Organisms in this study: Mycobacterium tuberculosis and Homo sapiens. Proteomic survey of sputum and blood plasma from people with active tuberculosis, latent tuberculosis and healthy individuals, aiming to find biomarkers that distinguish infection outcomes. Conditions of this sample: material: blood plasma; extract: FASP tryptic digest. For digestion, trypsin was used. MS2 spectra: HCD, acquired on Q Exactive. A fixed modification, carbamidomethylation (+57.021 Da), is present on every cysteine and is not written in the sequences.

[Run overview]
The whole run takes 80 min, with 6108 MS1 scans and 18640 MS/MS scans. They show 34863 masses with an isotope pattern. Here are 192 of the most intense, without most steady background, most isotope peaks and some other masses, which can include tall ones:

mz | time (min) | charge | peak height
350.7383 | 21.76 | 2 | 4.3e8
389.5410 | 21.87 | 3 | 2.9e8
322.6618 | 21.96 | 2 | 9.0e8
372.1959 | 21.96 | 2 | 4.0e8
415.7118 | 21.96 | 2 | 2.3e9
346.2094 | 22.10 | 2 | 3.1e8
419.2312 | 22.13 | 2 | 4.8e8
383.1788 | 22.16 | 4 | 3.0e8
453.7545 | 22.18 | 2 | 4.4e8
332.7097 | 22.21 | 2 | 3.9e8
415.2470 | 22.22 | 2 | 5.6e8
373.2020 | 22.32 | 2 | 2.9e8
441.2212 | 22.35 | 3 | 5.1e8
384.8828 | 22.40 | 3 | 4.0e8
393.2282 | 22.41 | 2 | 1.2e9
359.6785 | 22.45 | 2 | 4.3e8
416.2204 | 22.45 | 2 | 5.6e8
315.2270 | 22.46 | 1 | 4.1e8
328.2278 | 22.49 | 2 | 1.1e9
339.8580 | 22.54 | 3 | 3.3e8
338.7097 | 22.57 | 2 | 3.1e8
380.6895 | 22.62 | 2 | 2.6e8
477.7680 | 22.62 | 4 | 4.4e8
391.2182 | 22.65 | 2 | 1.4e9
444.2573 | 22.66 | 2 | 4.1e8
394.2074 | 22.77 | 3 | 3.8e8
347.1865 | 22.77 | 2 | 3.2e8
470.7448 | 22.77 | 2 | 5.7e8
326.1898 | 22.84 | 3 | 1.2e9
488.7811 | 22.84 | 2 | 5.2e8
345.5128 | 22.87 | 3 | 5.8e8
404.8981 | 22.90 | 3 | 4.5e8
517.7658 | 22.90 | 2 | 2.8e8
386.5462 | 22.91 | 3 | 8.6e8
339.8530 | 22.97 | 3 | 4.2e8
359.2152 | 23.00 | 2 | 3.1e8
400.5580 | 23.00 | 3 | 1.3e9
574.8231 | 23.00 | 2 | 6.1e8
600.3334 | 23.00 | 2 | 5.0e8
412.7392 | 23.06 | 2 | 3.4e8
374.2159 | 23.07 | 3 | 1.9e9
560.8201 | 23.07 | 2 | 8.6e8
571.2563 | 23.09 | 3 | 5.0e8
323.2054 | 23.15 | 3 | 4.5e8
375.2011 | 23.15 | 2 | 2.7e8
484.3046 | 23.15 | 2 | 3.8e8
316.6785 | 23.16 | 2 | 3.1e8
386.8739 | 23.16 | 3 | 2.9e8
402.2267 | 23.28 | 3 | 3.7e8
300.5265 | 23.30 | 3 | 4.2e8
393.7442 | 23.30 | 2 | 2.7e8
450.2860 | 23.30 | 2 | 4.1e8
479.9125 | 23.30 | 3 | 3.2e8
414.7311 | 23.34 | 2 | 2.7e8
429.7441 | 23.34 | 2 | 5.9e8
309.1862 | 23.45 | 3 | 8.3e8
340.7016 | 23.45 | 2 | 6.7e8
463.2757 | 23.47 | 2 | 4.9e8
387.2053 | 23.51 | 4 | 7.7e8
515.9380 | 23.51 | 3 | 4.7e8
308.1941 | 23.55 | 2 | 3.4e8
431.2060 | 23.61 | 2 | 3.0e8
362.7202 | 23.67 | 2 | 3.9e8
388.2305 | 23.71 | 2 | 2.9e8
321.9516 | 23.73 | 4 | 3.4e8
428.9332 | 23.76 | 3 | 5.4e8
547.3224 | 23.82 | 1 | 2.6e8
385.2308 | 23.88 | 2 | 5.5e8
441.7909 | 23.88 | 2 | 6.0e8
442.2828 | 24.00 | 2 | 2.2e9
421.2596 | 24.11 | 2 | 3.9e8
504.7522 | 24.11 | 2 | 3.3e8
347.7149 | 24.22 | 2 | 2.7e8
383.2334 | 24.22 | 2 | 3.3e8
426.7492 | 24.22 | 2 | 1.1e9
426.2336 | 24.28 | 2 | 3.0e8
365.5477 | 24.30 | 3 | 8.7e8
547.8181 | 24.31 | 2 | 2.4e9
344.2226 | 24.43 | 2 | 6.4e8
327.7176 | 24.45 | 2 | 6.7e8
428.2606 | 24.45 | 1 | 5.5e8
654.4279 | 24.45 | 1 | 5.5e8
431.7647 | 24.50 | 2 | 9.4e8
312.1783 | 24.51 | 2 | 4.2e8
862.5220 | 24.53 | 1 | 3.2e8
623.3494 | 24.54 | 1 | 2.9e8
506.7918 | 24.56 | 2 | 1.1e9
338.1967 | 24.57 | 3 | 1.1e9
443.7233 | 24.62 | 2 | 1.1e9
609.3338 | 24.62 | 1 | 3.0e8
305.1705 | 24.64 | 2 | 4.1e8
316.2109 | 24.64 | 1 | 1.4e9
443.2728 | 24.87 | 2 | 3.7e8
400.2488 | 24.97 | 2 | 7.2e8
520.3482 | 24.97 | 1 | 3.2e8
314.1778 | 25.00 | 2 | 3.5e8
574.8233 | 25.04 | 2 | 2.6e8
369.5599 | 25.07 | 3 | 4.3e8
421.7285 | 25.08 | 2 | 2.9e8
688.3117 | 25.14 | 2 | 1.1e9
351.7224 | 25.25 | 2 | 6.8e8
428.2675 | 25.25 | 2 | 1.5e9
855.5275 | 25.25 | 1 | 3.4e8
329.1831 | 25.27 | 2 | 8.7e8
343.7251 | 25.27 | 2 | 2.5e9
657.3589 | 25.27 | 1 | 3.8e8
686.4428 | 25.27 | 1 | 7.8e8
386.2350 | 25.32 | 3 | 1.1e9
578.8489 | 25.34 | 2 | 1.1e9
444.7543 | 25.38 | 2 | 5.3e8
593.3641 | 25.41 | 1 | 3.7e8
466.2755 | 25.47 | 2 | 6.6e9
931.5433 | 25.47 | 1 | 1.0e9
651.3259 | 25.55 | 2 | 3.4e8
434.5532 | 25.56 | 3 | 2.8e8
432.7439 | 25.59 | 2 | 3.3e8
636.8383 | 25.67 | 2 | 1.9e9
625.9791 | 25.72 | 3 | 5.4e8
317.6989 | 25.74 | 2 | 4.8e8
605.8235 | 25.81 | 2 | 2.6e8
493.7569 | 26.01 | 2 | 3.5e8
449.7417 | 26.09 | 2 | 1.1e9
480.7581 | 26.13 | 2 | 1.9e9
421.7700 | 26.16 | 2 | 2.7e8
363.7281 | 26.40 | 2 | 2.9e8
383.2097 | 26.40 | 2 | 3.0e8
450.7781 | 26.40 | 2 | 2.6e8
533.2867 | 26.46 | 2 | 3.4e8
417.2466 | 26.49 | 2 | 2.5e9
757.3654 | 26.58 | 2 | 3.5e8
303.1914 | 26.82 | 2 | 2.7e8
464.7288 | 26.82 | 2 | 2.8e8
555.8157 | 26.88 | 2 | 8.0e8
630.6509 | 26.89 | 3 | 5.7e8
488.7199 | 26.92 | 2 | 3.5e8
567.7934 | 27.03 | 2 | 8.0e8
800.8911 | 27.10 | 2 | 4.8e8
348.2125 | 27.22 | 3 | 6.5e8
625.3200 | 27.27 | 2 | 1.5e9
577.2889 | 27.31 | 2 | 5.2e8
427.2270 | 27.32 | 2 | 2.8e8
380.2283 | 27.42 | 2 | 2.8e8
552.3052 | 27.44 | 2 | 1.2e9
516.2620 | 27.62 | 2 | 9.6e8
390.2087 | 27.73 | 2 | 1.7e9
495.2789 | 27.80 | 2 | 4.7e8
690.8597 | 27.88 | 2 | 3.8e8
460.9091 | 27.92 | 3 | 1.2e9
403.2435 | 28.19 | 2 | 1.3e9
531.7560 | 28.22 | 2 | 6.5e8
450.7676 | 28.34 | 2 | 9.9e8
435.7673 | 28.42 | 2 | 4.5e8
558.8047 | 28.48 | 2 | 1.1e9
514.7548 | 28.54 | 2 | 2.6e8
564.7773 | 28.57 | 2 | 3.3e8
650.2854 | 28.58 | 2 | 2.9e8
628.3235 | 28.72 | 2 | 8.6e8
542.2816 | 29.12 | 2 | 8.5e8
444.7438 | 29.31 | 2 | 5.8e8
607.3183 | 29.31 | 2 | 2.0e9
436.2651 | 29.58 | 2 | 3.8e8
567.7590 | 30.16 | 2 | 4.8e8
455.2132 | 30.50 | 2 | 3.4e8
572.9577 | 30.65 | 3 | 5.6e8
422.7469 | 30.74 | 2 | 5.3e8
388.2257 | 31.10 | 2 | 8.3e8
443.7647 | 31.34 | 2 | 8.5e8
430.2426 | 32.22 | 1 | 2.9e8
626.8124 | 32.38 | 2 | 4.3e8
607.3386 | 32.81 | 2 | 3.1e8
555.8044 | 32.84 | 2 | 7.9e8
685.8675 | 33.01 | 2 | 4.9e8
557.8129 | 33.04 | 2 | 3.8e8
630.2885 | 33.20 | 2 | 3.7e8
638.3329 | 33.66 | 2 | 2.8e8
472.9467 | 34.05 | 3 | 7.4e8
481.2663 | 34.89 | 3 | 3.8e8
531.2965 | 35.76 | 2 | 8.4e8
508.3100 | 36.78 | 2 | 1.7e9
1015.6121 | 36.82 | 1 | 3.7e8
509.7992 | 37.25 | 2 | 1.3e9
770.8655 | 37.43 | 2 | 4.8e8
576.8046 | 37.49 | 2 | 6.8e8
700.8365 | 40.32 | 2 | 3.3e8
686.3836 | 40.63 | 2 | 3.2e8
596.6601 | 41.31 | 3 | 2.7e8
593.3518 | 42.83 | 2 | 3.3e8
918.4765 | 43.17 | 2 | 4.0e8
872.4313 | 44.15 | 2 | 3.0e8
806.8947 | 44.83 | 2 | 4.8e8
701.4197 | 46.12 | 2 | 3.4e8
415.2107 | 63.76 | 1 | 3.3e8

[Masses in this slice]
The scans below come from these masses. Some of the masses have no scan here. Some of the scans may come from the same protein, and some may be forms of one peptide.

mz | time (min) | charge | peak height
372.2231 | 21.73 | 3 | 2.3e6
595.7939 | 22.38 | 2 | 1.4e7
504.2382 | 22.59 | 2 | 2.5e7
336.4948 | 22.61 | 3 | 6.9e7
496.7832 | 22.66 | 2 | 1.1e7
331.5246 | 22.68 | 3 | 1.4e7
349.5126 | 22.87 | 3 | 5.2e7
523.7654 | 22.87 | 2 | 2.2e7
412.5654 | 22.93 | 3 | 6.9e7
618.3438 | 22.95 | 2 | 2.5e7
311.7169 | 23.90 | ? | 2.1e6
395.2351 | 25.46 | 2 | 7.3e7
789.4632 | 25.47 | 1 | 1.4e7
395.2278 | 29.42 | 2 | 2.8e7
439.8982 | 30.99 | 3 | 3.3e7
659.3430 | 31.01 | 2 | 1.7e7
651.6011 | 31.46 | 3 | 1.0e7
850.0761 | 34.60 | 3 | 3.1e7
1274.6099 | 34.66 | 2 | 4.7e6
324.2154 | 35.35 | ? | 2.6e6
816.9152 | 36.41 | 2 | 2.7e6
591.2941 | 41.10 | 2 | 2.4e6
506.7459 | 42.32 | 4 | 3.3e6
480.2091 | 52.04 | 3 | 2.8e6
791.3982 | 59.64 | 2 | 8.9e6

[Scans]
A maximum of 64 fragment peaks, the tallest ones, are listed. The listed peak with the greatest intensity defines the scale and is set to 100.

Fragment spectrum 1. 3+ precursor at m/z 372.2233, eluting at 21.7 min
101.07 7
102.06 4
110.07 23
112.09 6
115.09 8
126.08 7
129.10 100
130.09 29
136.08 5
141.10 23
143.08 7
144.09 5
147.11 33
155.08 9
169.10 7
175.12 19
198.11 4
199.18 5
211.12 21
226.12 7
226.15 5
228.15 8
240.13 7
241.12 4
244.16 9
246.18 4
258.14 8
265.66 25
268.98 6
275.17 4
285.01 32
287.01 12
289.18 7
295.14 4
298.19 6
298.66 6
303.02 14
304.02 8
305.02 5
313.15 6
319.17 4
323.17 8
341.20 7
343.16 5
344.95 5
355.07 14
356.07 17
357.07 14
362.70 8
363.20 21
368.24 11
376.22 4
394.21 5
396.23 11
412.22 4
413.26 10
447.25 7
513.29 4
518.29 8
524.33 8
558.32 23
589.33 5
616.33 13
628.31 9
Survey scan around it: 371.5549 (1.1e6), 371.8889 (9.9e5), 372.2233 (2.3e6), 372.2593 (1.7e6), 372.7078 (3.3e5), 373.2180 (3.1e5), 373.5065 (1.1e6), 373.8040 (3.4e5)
Annotated peaks:
m/z 147.11: y1
m/z 275.17: y2
m/z 376.22: y3
m/z 447.25: y4
m/z 518.29: y5
m/z 589.33: y6
m/z 228.15: b2
m/z 396.23: b4
m/z 524.33: b5
m/z 298.19: b6(2+)
m/z 129.10: y1-H2O
m/z 130.09: y1-NH3
m/z 258.14: y2-NH3
m/z 211.12: b2-NH3
m/z 289.18: b6-H2O(2+)
m/z 368.24: a4
m/z 101.07: imm(Q)
m/z 112.09: imm(R-NH3)
Best hit: ARPAKAAATQK at M+2
Confidence: 99%
Other contenders: -

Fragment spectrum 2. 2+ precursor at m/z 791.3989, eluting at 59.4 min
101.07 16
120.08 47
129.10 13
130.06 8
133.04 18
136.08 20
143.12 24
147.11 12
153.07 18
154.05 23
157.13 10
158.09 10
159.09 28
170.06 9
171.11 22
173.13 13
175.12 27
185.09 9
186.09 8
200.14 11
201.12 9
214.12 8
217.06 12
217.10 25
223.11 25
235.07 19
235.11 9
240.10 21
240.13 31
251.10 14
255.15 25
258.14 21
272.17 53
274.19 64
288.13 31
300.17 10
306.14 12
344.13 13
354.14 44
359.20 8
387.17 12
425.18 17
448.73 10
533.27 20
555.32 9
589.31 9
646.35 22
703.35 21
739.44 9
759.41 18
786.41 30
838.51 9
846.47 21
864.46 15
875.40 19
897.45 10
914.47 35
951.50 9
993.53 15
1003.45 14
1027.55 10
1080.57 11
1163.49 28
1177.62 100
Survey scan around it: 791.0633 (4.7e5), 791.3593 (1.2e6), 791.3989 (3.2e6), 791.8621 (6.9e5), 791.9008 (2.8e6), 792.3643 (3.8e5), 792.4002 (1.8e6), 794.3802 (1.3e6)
Annotated peaks:
m/z 175.12: y1
m/z 274.19: y2
m/z 533.27: y5
m/z 646.35: y6
m/z 846.47: y8
m/z 993.53: y9
m/z 1080.57: y10
m/z 1177.62: y11
m/z 589.31: y11(2+)
m/z 171.11: b2
m/z 258.14: b3
m/z 158.09: y1-NH3
m/z 240.13: b3-H2O
m/z 387.17: b4-H2O
m/z 143.12: a2
m/z 120.08: imm(F)
Best hit: AVSM[Oxidation]PSFSILGSDVR
Confidence: 99%
Other contenders: -

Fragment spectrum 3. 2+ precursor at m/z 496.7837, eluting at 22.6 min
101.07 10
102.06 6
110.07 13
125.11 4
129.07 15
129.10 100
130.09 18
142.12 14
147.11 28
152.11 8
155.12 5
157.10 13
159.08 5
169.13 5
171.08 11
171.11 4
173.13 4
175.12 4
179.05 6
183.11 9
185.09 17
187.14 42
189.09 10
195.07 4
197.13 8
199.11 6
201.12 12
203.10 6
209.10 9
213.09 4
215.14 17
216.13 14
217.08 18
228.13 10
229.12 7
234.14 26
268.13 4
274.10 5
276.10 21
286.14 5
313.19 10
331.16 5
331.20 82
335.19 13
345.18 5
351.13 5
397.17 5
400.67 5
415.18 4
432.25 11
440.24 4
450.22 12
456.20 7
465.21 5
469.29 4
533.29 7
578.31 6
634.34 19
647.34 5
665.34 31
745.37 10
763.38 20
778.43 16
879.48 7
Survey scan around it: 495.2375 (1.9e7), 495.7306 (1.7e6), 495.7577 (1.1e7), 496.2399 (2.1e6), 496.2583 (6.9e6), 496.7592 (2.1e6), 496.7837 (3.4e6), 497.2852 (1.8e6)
Annotated peaks:
m/z 147.11: y1
m/z 234.14: y2
m/z 335.19: y3
m/z 450.22: y4
m/z 578.31: y5
m/z 665.34: y6
m/z 778.43: y7
m/z 879.48: y8
m/z 440.24: y8(2+)
m/z 215.14: b2
m/z 129.10: y1-H2O
m/z 130.09: y1-NH3
m/z 216.13: y2-H2O
m/z 647.34: y6-H2O
m/z 197.13: b2-H2O
m/z 187.14: a2
m/z 331.16: internal-SKD
Best hit: LTISKDTSK
Confidence: 99%
Other contenders: -
Probably mixed in: AGVETTTPSK, 2+, precursor 495.76. Ions: b2 129.07, b3 228.13, y3 331.20, y5 533.29, y6 634.34, y7 763.38

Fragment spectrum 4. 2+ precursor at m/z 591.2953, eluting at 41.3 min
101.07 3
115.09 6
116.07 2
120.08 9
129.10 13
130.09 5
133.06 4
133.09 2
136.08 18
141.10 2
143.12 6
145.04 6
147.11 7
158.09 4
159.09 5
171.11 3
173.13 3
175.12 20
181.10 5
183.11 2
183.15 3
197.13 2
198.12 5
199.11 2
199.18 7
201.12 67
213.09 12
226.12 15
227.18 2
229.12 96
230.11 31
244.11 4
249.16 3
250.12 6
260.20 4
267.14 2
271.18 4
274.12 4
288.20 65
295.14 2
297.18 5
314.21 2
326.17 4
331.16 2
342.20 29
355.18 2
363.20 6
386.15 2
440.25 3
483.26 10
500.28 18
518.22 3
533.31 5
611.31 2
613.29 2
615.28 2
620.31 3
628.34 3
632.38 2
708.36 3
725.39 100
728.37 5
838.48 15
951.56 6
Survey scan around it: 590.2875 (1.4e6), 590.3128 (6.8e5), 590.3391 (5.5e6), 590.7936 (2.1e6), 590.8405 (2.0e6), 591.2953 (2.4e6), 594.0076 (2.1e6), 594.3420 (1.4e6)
Annotated peaks: none
Best hit: none found

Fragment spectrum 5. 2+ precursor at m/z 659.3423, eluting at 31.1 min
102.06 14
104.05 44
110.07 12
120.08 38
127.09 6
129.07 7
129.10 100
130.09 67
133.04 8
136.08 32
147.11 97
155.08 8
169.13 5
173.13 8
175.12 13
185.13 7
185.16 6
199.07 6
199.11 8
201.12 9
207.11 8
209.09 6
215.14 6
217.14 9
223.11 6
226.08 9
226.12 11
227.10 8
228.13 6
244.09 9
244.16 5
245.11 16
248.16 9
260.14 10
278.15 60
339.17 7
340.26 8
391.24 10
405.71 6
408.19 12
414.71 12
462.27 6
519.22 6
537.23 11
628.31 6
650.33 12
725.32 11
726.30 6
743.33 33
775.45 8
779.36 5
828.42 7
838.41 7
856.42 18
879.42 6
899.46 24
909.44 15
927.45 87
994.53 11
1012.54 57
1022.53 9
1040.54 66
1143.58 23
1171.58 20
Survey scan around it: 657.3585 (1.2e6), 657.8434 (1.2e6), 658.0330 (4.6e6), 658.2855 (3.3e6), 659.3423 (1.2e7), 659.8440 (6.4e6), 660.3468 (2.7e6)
Annotated peaks:
m/z 147.11: y1
m/z 278.15: y2
m/z 391.24: y3
m/z 462.27: y4
m/z 244.09: b2
m/z 628.31: b5
m/z 743.33: b6
m/z 856.42: b7
m/z 927.45: b8
m/z 1040.54: b9
m/z 1171.58: b10
m/z 129.10: y1-H2O
m/z 130.09: y1-NH3
m/z 260.14: y2-H2O
m/z 226.08: b2-H2O
m/z 339.17: b3-H2O
m/z 725.32: b6-H2O
m/z 726.30: b6-NH3
m/z 838.41: b7-H2O
m/z 909.44: b8-H2O
m/z 1022.53: b9-H2O
m/z 102.06: a1
m/z 828.42: a7
m/z 899.46: a8
m/z 1012.54: a9
m/z 1143.58: a10
m/z 185.13: internal-IA
m/z 228.13: internal-NL
m/z 104.05: imm(M)
Best hit: ENLDRDIALMK
Confidence: 98%
Other contenders: -

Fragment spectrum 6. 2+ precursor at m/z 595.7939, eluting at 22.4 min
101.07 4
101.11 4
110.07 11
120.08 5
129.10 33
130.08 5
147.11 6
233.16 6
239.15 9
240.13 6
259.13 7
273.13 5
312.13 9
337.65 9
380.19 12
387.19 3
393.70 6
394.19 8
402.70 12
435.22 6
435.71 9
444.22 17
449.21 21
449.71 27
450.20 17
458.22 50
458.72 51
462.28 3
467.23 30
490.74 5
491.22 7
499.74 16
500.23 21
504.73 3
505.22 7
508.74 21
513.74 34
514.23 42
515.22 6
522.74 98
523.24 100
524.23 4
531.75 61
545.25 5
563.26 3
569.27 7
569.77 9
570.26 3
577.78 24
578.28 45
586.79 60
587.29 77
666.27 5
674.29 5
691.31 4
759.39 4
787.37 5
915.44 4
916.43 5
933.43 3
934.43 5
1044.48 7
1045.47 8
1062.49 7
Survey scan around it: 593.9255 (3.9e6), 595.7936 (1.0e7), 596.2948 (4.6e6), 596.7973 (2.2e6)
Annotated peaks: none
Best hit: unidentified

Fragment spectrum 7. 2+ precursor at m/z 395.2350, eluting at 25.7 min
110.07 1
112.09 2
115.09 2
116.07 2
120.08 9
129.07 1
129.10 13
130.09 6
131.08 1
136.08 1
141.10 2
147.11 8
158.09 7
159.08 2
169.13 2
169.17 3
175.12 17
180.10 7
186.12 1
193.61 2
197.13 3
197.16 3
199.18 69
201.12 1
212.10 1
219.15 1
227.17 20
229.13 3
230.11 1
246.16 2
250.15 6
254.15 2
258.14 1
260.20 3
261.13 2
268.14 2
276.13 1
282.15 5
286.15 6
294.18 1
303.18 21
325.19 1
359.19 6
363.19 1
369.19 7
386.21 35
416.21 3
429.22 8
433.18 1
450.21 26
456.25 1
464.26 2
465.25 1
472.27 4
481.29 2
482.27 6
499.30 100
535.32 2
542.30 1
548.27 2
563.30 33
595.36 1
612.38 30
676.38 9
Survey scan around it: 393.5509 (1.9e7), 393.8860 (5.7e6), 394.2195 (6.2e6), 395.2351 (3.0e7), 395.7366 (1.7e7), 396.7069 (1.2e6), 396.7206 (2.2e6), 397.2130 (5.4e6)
Annotated peaks:
m/z 175.12: y1
m/z 246.16: y2
m/z 303.18: y3
m/z 450.21: y4
m/z 563.30: y5
m/z 282.15: y5(2+)
m/z 676.38: y6
m/z 227.17: b2
m/z 158.09: y1-NH3
m/z 229.13: y2-NH3
m/z 286.15: y3-NH3
m/z 386.21: y4-CH4SO
m/z 433.18: y4-NH3
m/z 499.30: y5-CH4SO
m/z 250.15: y5-CH4SO(2+)
m/z 612.38: y6-CH4SO
m/z 199.18: a2
m/z 129.07: internal-GA
m/z 261.13: internal-LM[Oxidation]
m/z 112.09: imm(R-NH3)
Best hit: LLLM[Oxidation]GAR
Confidence: 99%
Other contenders: -

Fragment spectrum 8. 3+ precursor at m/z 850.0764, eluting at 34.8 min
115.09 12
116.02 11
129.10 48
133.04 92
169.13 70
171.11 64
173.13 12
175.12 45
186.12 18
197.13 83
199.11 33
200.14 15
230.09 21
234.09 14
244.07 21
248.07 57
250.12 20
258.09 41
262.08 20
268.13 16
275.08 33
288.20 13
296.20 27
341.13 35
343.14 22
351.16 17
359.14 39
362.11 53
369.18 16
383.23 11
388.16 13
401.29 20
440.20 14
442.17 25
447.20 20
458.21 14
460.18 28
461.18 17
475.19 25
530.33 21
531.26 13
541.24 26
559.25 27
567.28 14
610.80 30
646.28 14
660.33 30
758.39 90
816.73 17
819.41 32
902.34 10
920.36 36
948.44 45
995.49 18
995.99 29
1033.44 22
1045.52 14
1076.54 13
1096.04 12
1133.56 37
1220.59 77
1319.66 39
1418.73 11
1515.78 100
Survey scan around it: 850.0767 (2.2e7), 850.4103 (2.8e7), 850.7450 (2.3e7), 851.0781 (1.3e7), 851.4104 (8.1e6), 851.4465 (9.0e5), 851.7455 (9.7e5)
Annotated peaks:
m/z 175.12: y1
m/z 288.20: y2
m/z 401.29: y3
m/z 530.33: y4
m/z 948.44: y7
m/z 1076.54: y8
m/z 1133.56: y9
m/z 567.28: y9(2+)
m/z 1220.59: y10
m/z 610.80: y10(2+)
m/z 1319.66: y11
m/z 660.33: y11(2+)
m/z 1418.73: y12
m/z 1515.78: y13
m/z 758.39: y13(2+)
m/z 995.49: y17(2+)
m/z 199.11: b2
m/z 359.14: b3
m/z 460.18: b4
m/z 559.25: b5
m/z 646.28: b6
m/z 920.36: b8
m/z 1033.44: b9
m/z 341.13: b3-H2O
m/z 442.17: b4-H2O
m/z 541.24: b5-H2O
m/z 902.34: b8-H2O
m/z 171.11: a2
m/z 531.26: a5
m/z 169.13: internal-PV-CO
m/z 186.12: internal-GK
m/z 197.13: internal-PV
m/z 230.09: internal-PC-CO
m/z 234.09: internal-CT-CO
m/z 244.07: internal-CT-H2O
m/z 248.07: internal-SC
m/z 258.09: internal-PC
m/z 262.08: internal-CT
m/z 275.08: internal-CN
m/z 296.20: internal-PVV
m/z 362.11: internal-SCN
m/z 383.23: internal-PVVS
m/z 388.16: internal-CNI
m/z 458.21: internal-PCTV
m/z 461.18: internal-VSCN
m/z 475.19: internal-SCNI
m/z 133.04: imm(C(cam))
m/z 995.99: y17(2+)+i
Best hit: TPCTVSCNIPVVSGKECEEIIR
Confidence: 95%
Other contenders: -

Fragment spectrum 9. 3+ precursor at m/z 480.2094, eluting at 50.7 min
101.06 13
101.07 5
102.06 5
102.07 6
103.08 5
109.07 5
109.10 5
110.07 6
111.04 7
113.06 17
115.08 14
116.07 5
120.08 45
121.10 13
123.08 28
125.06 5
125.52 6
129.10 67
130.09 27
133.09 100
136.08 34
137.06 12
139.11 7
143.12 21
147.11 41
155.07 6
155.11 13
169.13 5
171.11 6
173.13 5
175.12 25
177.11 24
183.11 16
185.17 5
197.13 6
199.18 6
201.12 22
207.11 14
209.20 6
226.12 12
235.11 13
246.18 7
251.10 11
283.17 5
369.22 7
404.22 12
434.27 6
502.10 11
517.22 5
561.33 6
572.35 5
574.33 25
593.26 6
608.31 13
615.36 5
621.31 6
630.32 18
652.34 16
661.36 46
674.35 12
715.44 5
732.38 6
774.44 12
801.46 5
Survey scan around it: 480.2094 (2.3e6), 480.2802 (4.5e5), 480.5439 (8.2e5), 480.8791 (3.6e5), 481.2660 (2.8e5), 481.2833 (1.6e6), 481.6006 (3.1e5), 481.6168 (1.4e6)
Annotated peaks: none
Best hit: unassigned

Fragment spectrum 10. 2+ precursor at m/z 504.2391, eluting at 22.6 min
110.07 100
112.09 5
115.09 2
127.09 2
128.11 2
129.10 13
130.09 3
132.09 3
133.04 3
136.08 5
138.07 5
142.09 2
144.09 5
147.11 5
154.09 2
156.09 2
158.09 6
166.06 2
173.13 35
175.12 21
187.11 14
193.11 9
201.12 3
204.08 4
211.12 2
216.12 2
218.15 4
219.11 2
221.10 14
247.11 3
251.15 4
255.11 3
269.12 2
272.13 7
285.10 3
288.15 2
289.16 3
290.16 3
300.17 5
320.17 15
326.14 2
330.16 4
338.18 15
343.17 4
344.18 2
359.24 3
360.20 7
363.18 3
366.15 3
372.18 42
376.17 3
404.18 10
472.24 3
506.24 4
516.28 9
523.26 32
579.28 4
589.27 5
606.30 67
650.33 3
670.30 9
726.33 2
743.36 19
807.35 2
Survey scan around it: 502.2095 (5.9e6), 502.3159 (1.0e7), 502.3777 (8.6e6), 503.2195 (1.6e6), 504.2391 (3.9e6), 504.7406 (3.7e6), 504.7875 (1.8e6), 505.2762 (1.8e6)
Annotated peaks:
m/z 175.12: y1
m/z 289.16: y2
m/z 360.20: y3
m/z 523.26: y4
m/z 670.30: y5
m/z 807.35: y6
m/z 404.18: y6(2+)
m/z 201.12: b2
m/z 338.18: b3
m/z 158.09: y1-NH3
m/z 272.13: y2-NH3
m/z 343.17: y3-NH3
m/z 506.24: y4-NH3
m/z 606.30: y5-CH4SO
m/z 743.36: y6-CH4SO
m/z 372.18: y6-CH4SO(2+)
m/z 320.17: b3-H2O
m/z 173.13: a2
m/z 472.24: prec-CH4SO(2+)
m/z 251.15: internal-LH
m/z 285.10: internal-HM[Oxidation]
m/z 110.07: imm(H)
m/z 112.09: imm(R-NH3)
m/z 136.08: imm(Y)
Best hit: SLHM[Oxidation]YANR
Confidence: 99%
Other contenders: -

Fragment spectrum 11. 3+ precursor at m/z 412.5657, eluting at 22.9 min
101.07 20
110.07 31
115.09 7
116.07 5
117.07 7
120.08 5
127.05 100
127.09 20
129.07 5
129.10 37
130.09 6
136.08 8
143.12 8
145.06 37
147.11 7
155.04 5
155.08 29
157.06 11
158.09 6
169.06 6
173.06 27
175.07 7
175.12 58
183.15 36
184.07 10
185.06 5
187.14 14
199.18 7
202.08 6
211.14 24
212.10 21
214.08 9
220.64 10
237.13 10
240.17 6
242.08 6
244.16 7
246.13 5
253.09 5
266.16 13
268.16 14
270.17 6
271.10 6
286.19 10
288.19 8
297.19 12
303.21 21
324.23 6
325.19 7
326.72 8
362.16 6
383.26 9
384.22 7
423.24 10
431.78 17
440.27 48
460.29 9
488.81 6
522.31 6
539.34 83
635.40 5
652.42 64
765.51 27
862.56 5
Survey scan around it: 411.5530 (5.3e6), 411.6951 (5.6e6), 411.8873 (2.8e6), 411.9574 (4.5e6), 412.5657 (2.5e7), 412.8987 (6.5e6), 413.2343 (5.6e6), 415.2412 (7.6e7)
Annotated peaks:
m/z 175.12: y1
m/z 303.21: y2
m/z 440.27: y3
m/z 220.64: y3(2+)
m/z 539.34: y4
m/z 270.17: y4(2+)
m/z 652.42: y5
m/z 326.72: y5(2+)
m/z 765.51: y6
m/z 383.26: y6(2+)
m/z 862.56: y7
m/z 431.78: y7(2+)
m/z 460.29: y8(2+)
m/z 488.81: y9(2+)
m/z 173.06: b2
m/z 158.09: y1-NH3
m/z 286.19: y2-NH3
m/z 423.24: y3-NH3
m/z 522.31: y4-NH3
m/z 635.40: y5-NH3
m/z 155.04: b2-H2O
m/z 242.08: b3-H2O
m/z 145.06: a2
m/z 127.09: internal-GP-CO
m/z 155.08: internal-GP
m/z 183.15: internal-PL-CO
m/z 184.07: internal-SGG-H2O
m/z 202.08: internal-SGG
m/z 211.14: internal-PL
m/z 212.10: internal-GGP
m/z 237.13: internal-VH
m/z 266.16: internal-HK
m/z 268.16: internal-GPL
m/z 324.23: internal-PLI
m/z 325.19: internal-GGPL
m/z 110.07: imm(H)
Best hit: GDSGGPLIVHKR
Confidence: 99%
Other contenders: -

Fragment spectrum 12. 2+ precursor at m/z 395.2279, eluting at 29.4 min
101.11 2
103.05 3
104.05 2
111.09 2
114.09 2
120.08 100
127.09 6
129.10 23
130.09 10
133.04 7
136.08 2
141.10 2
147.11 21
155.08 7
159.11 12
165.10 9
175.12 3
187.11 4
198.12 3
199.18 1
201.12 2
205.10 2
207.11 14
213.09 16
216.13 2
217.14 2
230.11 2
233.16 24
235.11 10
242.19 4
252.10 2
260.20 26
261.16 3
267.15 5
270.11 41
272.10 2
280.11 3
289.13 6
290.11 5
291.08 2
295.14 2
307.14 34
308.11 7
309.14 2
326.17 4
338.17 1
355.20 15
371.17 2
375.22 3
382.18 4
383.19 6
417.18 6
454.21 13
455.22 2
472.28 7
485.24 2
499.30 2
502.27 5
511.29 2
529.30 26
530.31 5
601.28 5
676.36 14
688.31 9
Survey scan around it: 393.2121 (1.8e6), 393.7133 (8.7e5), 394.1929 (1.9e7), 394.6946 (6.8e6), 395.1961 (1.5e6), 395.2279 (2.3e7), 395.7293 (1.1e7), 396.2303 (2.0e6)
Annotated peaks:
m/z 147.11: y1
m/z 260.20: y2
m/z 375.22: y3
m/z 472.28: y4
m/z 529.30: y5
m/z 676.36: y6
m/z 261.16: b2
m/z 129.10: y1-H2O
m/z 130.09: y1-NH3
m/z 242.19: y2-H2O
m/z 511.29: y5-H2O
m/z 233.16: a2
m/z 127.09: internal-GP-CO
m/z 155.08: internal-GP
m/z 205.10: internal-FG
m/z 213.09: internal-PD
m/z 270.11: internal-GPD
m/z 326.17: internal-PDL
m/z 383.19: internal-GPDL
m/z 417.18: internal-FGPD
m/z 101.11: imm(K)
m/z 120.08: imm(F)
Best hit: LFGPDLK
Confidence: 99%
Other contenders: -

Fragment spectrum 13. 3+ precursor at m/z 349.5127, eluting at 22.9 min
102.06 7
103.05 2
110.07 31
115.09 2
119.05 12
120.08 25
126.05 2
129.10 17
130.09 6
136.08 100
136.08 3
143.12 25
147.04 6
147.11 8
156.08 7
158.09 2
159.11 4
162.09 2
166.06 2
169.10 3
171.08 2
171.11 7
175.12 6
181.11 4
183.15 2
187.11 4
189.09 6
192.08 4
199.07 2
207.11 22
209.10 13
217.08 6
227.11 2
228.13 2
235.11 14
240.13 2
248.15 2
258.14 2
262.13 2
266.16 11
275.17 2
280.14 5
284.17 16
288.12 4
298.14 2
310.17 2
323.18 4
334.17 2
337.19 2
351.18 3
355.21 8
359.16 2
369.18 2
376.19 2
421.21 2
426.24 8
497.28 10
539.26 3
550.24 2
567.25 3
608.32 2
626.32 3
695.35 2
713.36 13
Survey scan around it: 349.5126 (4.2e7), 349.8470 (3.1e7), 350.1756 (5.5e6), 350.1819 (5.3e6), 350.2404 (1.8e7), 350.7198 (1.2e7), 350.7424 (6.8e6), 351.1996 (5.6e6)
Annotated peaks:
m/z 147.11: y1
m/z 284.17: y2
m/z 355.21: y3
m/z 426.24: y4
m/z 497.28: y5
m/z 626.32: y6
m/z 713.36: y7
m/z 235.11: b2
m/z 334.17: b3
m/z 421.21: b4
m/z 129.10: y1-H2O
m/z 130.09: y1-NH3
m/z 266.16: y2-H2O
m/z 337.19: y3-H2O
m/z 608.32: y6-H2O
m/z 695.35: y7-H2O
m/z 207.11: a2
m/z 143.12: internal-AV-CO
m/z 159.11: internal-VS-CO
m/z 169.10: internal-VS-H2O
m/z 171.11: internal-AV
m/z 181.11: internal-AH-CO
m/z 187.11: internal-VS
m/z 189.09: internal-SE-CO
m/z 199.07: internal-SE-H2O
m/z 209.10: internal-AH
m/z 217.08: internal-SE
m/z 240.13: internal-AVS-H2O
m/z 258.14: internal-AVS
m/z 280.14: internal-AAH
m/z 288.12: internal-SEA
m/z 351.18: internal-AAAH
m/z 359.16: internal-SEAA
m/z 102.06: imm(E)
m/z 110.07: imm(H)
m/z 136.08: imm(Y)
Best hit: YAVSEAAAHK
Confidence: 99%
Other contenders: -

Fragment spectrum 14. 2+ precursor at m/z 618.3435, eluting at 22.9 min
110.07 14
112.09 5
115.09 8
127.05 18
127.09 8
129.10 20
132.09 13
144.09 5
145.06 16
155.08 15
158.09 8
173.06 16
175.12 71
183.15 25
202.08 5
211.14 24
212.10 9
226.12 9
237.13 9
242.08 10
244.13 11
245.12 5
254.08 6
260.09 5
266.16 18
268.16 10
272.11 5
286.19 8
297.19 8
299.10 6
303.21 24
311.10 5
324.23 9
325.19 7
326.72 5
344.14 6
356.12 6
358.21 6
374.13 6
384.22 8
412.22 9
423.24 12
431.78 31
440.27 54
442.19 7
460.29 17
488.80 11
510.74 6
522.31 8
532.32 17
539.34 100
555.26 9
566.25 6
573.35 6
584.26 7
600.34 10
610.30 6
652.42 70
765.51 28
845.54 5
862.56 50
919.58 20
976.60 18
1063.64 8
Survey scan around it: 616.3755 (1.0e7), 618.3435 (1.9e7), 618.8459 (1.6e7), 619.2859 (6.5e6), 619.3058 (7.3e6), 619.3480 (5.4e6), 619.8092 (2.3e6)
Same neutral mass as scan 11, at another charge and at about the same time. Recurring here: scan 11's y3, y4, y5, y6, y7, y7(2+), y8(2+) and y9(2+).
Annotated peaks:
m/z 175.12: y1
m/z 303.21: y2
m/z 440.27: y3
m/z 539.34: y4
m/z 652.42: y5
m/z 765.51: y6
m/z 862.56: y7
m/z 431.78: y7(2+)
m/z 919.58: y8
m/z 460.29: y8(2+)
m/z 976.60: y9
m/z 488.80: y9(2+)
m/z 1063.64: y10
m/z 532.32: y10(2+)
m/z 173.06: b2
m/z 260.09: b3
m/z 374.13: b5
m/z 584.26: b7
m/z 158.09: y1-NH3
m/z 286.19: y2-NH3
m/z 423.24: y3-NH3
m/z 522.31: y4-NH3
m/z 845.54: y7-NH3
m/z 242.08: b3-H2O
m/z 299.10: b4-H2O
m/z 356.12: b5-H2O
m/z 145.06: a2
m/z 127.09: internal-GP-CO
m/z 155.08: internal-GP
m/z 183.15: internal-PL-CO
m/z 202.08: internal-SGG
m/z 211.14: internal-PL
m/z 212.10: internal-GGP
m/z 237.13: internal-VH
m/z 266.16: internal-HK
m/z 268.16: internal-GPL
m/z 324.23: internal-PLI
m/z 325.19: internal-GGPL
m/z 110.07: imm(H)
m/z 112.09: imm(R-NH3)
Best hit: GDSGGPLIVHKR
Confidence: 99%
Other contenders: -

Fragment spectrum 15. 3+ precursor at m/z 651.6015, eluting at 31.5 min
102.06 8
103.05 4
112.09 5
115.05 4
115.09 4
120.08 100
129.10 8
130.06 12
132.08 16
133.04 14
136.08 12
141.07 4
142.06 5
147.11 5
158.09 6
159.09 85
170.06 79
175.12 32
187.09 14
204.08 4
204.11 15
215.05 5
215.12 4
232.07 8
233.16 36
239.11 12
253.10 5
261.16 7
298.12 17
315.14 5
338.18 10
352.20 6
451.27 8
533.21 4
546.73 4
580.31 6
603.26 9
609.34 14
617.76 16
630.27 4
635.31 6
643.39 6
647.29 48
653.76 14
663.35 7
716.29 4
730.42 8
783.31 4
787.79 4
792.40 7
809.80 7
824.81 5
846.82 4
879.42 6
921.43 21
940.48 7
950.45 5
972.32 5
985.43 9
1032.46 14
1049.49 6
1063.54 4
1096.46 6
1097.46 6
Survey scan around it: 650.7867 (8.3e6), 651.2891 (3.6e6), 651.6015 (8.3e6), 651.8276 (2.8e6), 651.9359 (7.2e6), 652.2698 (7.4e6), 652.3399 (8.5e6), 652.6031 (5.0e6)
Annotated peaks:
m/z 175.12: y1
m/z 647.29: y5
m/z 716.29: y13(2+)
m/z 846.82: y15(2+)
m/z 261.16: b2
m/z 158.09: y1-NH3
m/z 533.21: y4-NH3
m/z 630.27: y5-NH3
m/z 315.14: y5-H2O(2+)
m/z 233.16: a2
m/z 112.09: imm(R-NH3)
m/z 120.08: imm(F)
m/z 133.04: imm(C(cam))
m/z 136.08: imm(Y)
Best hit: FLCTGGVSPYADPNTCR and a calcium ion in place of two protons (+37.947 Da), position not fixed by the fragments
Confidence: 40%
Other contenders: -

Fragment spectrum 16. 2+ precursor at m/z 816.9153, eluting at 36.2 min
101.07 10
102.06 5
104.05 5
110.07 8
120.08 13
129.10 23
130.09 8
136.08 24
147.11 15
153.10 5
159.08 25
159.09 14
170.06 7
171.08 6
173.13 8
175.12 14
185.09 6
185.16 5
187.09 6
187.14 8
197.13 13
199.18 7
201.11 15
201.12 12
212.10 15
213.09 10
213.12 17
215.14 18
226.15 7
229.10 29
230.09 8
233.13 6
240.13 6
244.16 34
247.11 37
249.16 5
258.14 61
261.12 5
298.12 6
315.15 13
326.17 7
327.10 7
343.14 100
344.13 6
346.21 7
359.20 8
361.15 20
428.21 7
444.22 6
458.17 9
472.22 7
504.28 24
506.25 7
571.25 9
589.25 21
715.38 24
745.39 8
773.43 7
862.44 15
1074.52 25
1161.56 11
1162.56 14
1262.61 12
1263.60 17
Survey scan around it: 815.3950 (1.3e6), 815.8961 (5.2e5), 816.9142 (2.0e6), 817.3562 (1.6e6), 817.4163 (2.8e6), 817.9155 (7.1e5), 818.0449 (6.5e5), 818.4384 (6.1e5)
Annotated peaks:
m/z 147.11: y1
m/z 244.16: y2
m/z 504.28: y4
m/z 715.38: y6
m/z 862.44: y7
m/z 1074.52: y9
m/z 1161.56: y10
m/z 1262.61: y11
m/z 159.08: b2
m/z 258.14: b3
m/z 129.10: y1-H2O
m/z 130.09: y1-NH3
m/z 226.15: y2-H2O
m/z 240.13: b3-H2O
m/z 472.22: internal-PNPY
m/z 571.25: internal-PDFPN
m/z 120.08: imm(F)
m/z 136.08: imm(Y)
m/z 1162.56: y10+i
m/z 1263.60: y11+i
Best hit: TGVITSPDFPNPYPK
Confidence: 99%
Other contenders: -

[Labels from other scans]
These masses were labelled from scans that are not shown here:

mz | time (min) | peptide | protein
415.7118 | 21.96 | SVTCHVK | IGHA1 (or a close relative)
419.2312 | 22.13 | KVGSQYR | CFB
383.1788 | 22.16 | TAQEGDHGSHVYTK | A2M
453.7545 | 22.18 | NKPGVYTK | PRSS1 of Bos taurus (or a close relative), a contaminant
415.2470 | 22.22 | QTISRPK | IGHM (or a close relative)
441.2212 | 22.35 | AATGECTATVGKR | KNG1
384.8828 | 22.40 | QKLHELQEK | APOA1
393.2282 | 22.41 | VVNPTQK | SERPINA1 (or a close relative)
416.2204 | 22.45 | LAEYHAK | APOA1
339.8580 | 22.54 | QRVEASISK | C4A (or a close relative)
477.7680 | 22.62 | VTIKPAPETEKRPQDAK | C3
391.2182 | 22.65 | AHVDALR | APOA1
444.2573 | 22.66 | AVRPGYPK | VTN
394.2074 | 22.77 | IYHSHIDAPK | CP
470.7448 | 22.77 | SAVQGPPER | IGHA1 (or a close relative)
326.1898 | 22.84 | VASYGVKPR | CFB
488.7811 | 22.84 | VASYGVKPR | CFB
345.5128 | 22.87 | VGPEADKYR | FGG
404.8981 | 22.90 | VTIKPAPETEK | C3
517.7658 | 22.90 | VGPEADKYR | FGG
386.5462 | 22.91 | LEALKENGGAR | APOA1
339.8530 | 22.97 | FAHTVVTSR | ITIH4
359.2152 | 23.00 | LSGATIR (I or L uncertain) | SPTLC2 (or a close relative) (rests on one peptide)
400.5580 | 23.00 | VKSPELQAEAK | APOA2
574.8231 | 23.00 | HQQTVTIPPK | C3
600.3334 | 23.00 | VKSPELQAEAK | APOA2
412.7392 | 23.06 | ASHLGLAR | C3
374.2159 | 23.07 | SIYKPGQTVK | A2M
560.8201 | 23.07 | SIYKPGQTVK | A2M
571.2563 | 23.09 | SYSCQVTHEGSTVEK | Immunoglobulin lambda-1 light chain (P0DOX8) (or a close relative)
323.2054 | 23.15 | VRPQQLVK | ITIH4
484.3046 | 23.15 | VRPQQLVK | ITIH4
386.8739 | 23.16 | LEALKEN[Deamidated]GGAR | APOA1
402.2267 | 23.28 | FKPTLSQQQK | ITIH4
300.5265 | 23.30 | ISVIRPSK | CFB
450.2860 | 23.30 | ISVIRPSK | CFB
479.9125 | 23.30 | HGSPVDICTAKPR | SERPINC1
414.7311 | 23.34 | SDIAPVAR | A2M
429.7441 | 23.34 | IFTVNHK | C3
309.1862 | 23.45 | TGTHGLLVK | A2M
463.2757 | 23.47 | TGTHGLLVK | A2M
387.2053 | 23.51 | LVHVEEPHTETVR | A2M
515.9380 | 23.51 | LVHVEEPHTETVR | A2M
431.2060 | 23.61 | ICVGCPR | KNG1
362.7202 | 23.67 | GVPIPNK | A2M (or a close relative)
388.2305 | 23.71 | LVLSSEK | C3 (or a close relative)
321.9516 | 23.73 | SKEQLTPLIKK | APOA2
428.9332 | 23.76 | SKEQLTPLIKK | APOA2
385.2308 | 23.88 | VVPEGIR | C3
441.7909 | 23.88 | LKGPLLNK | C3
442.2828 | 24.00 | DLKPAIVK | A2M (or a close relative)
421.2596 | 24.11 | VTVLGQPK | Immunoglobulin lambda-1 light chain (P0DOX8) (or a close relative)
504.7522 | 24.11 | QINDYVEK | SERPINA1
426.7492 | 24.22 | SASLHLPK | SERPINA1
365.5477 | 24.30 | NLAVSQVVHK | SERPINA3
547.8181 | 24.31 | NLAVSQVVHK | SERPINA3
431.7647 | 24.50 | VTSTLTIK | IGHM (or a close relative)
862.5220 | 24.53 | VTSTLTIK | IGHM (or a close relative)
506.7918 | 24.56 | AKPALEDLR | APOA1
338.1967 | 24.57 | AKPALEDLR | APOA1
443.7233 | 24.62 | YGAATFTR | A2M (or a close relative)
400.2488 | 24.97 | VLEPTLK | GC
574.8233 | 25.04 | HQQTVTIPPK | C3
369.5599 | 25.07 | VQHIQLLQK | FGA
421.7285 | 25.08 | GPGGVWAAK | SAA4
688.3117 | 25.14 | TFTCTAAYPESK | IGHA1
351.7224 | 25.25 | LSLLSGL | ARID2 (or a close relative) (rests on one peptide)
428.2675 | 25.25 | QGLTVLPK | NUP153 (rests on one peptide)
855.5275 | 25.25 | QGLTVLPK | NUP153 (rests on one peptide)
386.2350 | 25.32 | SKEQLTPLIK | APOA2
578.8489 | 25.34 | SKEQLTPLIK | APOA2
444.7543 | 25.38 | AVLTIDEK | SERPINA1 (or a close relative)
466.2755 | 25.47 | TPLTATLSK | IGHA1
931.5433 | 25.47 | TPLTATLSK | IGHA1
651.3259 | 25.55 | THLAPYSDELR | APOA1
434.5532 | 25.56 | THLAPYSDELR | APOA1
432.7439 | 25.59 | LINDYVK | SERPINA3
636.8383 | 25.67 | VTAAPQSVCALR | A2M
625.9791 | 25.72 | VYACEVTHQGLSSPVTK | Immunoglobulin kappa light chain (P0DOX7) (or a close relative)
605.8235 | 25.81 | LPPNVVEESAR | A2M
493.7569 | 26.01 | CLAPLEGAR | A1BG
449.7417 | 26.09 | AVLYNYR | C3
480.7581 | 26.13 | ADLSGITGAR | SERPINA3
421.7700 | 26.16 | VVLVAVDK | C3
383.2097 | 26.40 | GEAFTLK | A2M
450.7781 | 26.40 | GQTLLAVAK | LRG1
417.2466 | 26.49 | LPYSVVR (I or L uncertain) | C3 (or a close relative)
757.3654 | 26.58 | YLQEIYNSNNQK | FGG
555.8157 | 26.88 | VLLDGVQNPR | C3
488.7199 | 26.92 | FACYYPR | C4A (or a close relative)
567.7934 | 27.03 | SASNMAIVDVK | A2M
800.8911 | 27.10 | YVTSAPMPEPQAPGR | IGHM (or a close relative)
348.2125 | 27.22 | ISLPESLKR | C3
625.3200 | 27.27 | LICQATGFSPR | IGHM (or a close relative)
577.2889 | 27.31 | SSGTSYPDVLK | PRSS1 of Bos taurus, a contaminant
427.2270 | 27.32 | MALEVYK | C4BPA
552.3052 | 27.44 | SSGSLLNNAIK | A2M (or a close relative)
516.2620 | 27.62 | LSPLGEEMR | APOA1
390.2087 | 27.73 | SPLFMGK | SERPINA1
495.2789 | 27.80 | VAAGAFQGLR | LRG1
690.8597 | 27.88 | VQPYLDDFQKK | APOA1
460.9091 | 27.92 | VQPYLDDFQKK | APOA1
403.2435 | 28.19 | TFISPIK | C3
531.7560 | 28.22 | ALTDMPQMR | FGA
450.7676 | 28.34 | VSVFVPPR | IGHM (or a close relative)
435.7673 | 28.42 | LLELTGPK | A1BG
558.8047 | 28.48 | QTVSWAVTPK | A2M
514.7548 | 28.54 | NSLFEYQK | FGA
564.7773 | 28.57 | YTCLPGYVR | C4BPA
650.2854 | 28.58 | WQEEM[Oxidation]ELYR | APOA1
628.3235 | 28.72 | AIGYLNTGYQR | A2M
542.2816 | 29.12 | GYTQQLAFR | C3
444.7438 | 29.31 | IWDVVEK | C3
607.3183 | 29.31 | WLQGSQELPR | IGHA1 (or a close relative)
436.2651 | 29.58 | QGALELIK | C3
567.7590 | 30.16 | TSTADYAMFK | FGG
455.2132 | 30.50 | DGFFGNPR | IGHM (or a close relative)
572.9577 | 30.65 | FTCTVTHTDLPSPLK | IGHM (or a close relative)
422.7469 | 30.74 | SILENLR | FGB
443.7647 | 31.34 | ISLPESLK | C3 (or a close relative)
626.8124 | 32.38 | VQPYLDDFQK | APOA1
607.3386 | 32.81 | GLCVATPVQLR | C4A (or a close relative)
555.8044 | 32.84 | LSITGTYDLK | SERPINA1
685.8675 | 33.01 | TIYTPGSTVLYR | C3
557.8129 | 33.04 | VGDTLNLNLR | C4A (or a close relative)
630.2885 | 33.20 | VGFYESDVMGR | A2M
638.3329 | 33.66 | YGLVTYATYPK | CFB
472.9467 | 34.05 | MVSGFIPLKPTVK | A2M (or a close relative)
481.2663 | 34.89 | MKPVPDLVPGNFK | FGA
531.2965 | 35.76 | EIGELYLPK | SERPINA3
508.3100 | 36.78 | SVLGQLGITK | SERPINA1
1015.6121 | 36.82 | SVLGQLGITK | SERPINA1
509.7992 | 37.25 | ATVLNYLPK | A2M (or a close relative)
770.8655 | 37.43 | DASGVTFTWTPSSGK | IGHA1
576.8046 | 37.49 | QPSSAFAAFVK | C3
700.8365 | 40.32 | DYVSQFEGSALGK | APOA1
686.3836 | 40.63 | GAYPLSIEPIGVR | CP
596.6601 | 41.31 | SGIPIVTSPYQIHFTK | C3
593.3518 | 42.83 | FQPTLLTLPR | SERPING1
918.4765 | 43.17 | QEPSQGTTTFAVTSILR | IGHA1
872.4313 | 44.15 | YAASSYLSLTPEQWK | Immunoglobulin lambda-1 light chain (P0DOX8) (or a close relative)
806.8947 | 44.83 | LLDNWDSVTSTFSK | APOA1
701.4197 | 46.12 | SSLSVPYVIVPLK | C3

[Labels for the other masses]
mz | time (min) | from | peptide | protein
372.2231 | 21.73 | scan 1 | ARPAKAAATQK at M+2 | FGB
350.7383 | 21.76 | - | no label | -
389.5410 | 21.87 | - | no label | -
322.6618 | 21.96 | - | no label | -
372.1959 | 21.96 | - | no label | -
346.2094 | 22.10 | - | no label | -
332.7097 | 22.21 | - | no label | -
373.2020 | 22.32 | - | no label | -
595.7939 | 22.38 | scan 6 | no label | -
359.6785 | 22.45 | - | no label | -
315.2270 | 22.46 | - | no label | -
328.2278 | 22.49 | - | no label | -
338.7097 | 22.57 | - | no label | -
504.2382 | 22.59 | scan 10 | SLHM[Oxidation]YANR | APOB
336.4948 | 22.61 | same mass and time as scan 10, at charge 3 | SLHM[Oxidation]YANR | APOB
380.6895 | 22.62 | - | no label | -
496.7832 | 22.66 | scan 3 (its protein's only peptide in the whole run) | LTISKDTSK | IGHV2-70D (or a close relative) (rests on one peptide)
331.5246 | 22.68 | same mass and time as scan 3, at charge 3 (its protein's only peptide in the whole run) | LTISKDTSK | IGHV2-70D (or a close relative) (rests on one peptide)
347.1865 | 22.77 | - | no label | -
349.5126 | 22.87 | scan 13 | YAVSEAAAHK | FCN3
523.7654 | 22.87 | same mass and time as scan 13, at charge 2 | YAVSEAAAHK | FCN3
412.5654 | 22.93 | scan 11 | GDSGGPLIVHKR | CFB
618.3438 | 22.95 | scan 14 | GDSGGPLIVHKR | CFB
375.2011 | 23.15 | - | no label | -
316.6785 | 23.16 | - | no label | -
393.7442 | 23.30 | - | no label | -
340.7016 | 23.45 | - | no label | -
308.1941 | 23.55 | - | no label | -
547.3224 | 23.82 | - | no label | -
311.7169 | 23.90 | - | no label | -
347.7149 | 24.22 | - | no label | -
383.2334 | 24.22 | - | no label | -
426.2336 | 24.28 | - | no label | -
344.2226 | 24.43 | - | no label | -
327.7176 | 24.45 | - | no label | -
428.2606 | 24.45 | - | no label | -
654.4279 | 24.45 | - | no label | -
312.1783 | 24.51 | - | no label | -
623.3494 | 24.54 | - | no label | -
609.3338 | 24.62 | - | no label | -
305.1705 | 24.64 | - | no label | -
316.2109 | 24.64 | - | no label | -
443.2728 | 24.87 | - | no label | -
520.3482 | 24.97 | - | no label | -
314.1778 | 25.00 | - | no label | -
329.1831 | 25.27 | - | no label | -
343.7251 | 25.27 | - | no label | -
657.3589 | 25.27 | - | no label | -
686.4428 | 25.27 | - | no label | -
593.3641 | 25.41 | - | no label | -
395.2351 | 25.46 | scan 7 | LLLM[Oxidation]GAR | APOB
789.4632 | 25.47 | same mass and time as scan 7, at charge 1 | LLLM[Oxidation]GAR | APOB
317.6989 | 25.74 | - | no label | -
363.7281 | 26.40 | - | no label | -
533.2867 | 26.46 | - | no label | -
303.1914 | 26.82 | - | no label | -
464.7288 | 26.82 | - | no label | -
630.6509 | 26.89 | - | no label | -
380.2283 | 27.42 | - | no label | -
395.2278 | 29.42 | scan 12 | LFGPDLK | SERPINF2
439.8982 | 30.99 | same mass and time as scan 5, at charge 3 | ENLDRDIALMK | F2
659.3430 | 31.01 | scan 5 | ENLDRDIALMK | F2
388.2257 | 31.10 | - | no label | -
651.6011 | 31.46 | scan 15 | FLCTGGVSPYADPNTCR + a calcium ion in place of two protons (+37.947 Da) (site open) (only a guess) | CFB, if the peptide is right
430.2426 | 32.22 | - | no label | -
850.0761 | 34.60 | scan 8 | TPCTVSCNIPVVSGKECEEIIR | FGB
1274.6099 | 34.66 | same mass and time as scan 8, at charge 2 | TPCTVSCNIPVVSGKECEEIIR | FGB
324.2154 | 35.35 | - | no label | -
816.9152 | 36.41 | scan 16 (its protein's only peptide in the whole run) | TGVITSPDFPNPYPK | MASP1 (or a close relative) (rests on one peptide)
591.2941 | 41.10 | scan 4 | no label | -
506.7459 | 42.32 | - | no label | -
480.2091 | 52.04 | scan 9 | no label | -
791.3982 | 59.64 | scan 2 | AVSM[Oxidation]PSFSILGSDVR | APOB
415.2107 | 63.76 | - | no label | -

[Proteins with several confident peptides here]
- Scans 1 and 8: 2 peptides of Fibrinogen beta chain (FGB, P02675). These scans cover residues 73-83 and 225-246 of its 491 residues.
- Scans 2, 7 and 10: 3 peptides of Apolipoprotein B-100 (APOB, P04114). These scans cover residues 798-804, 1203-1210 and 3277-3291 of its 4563 residues.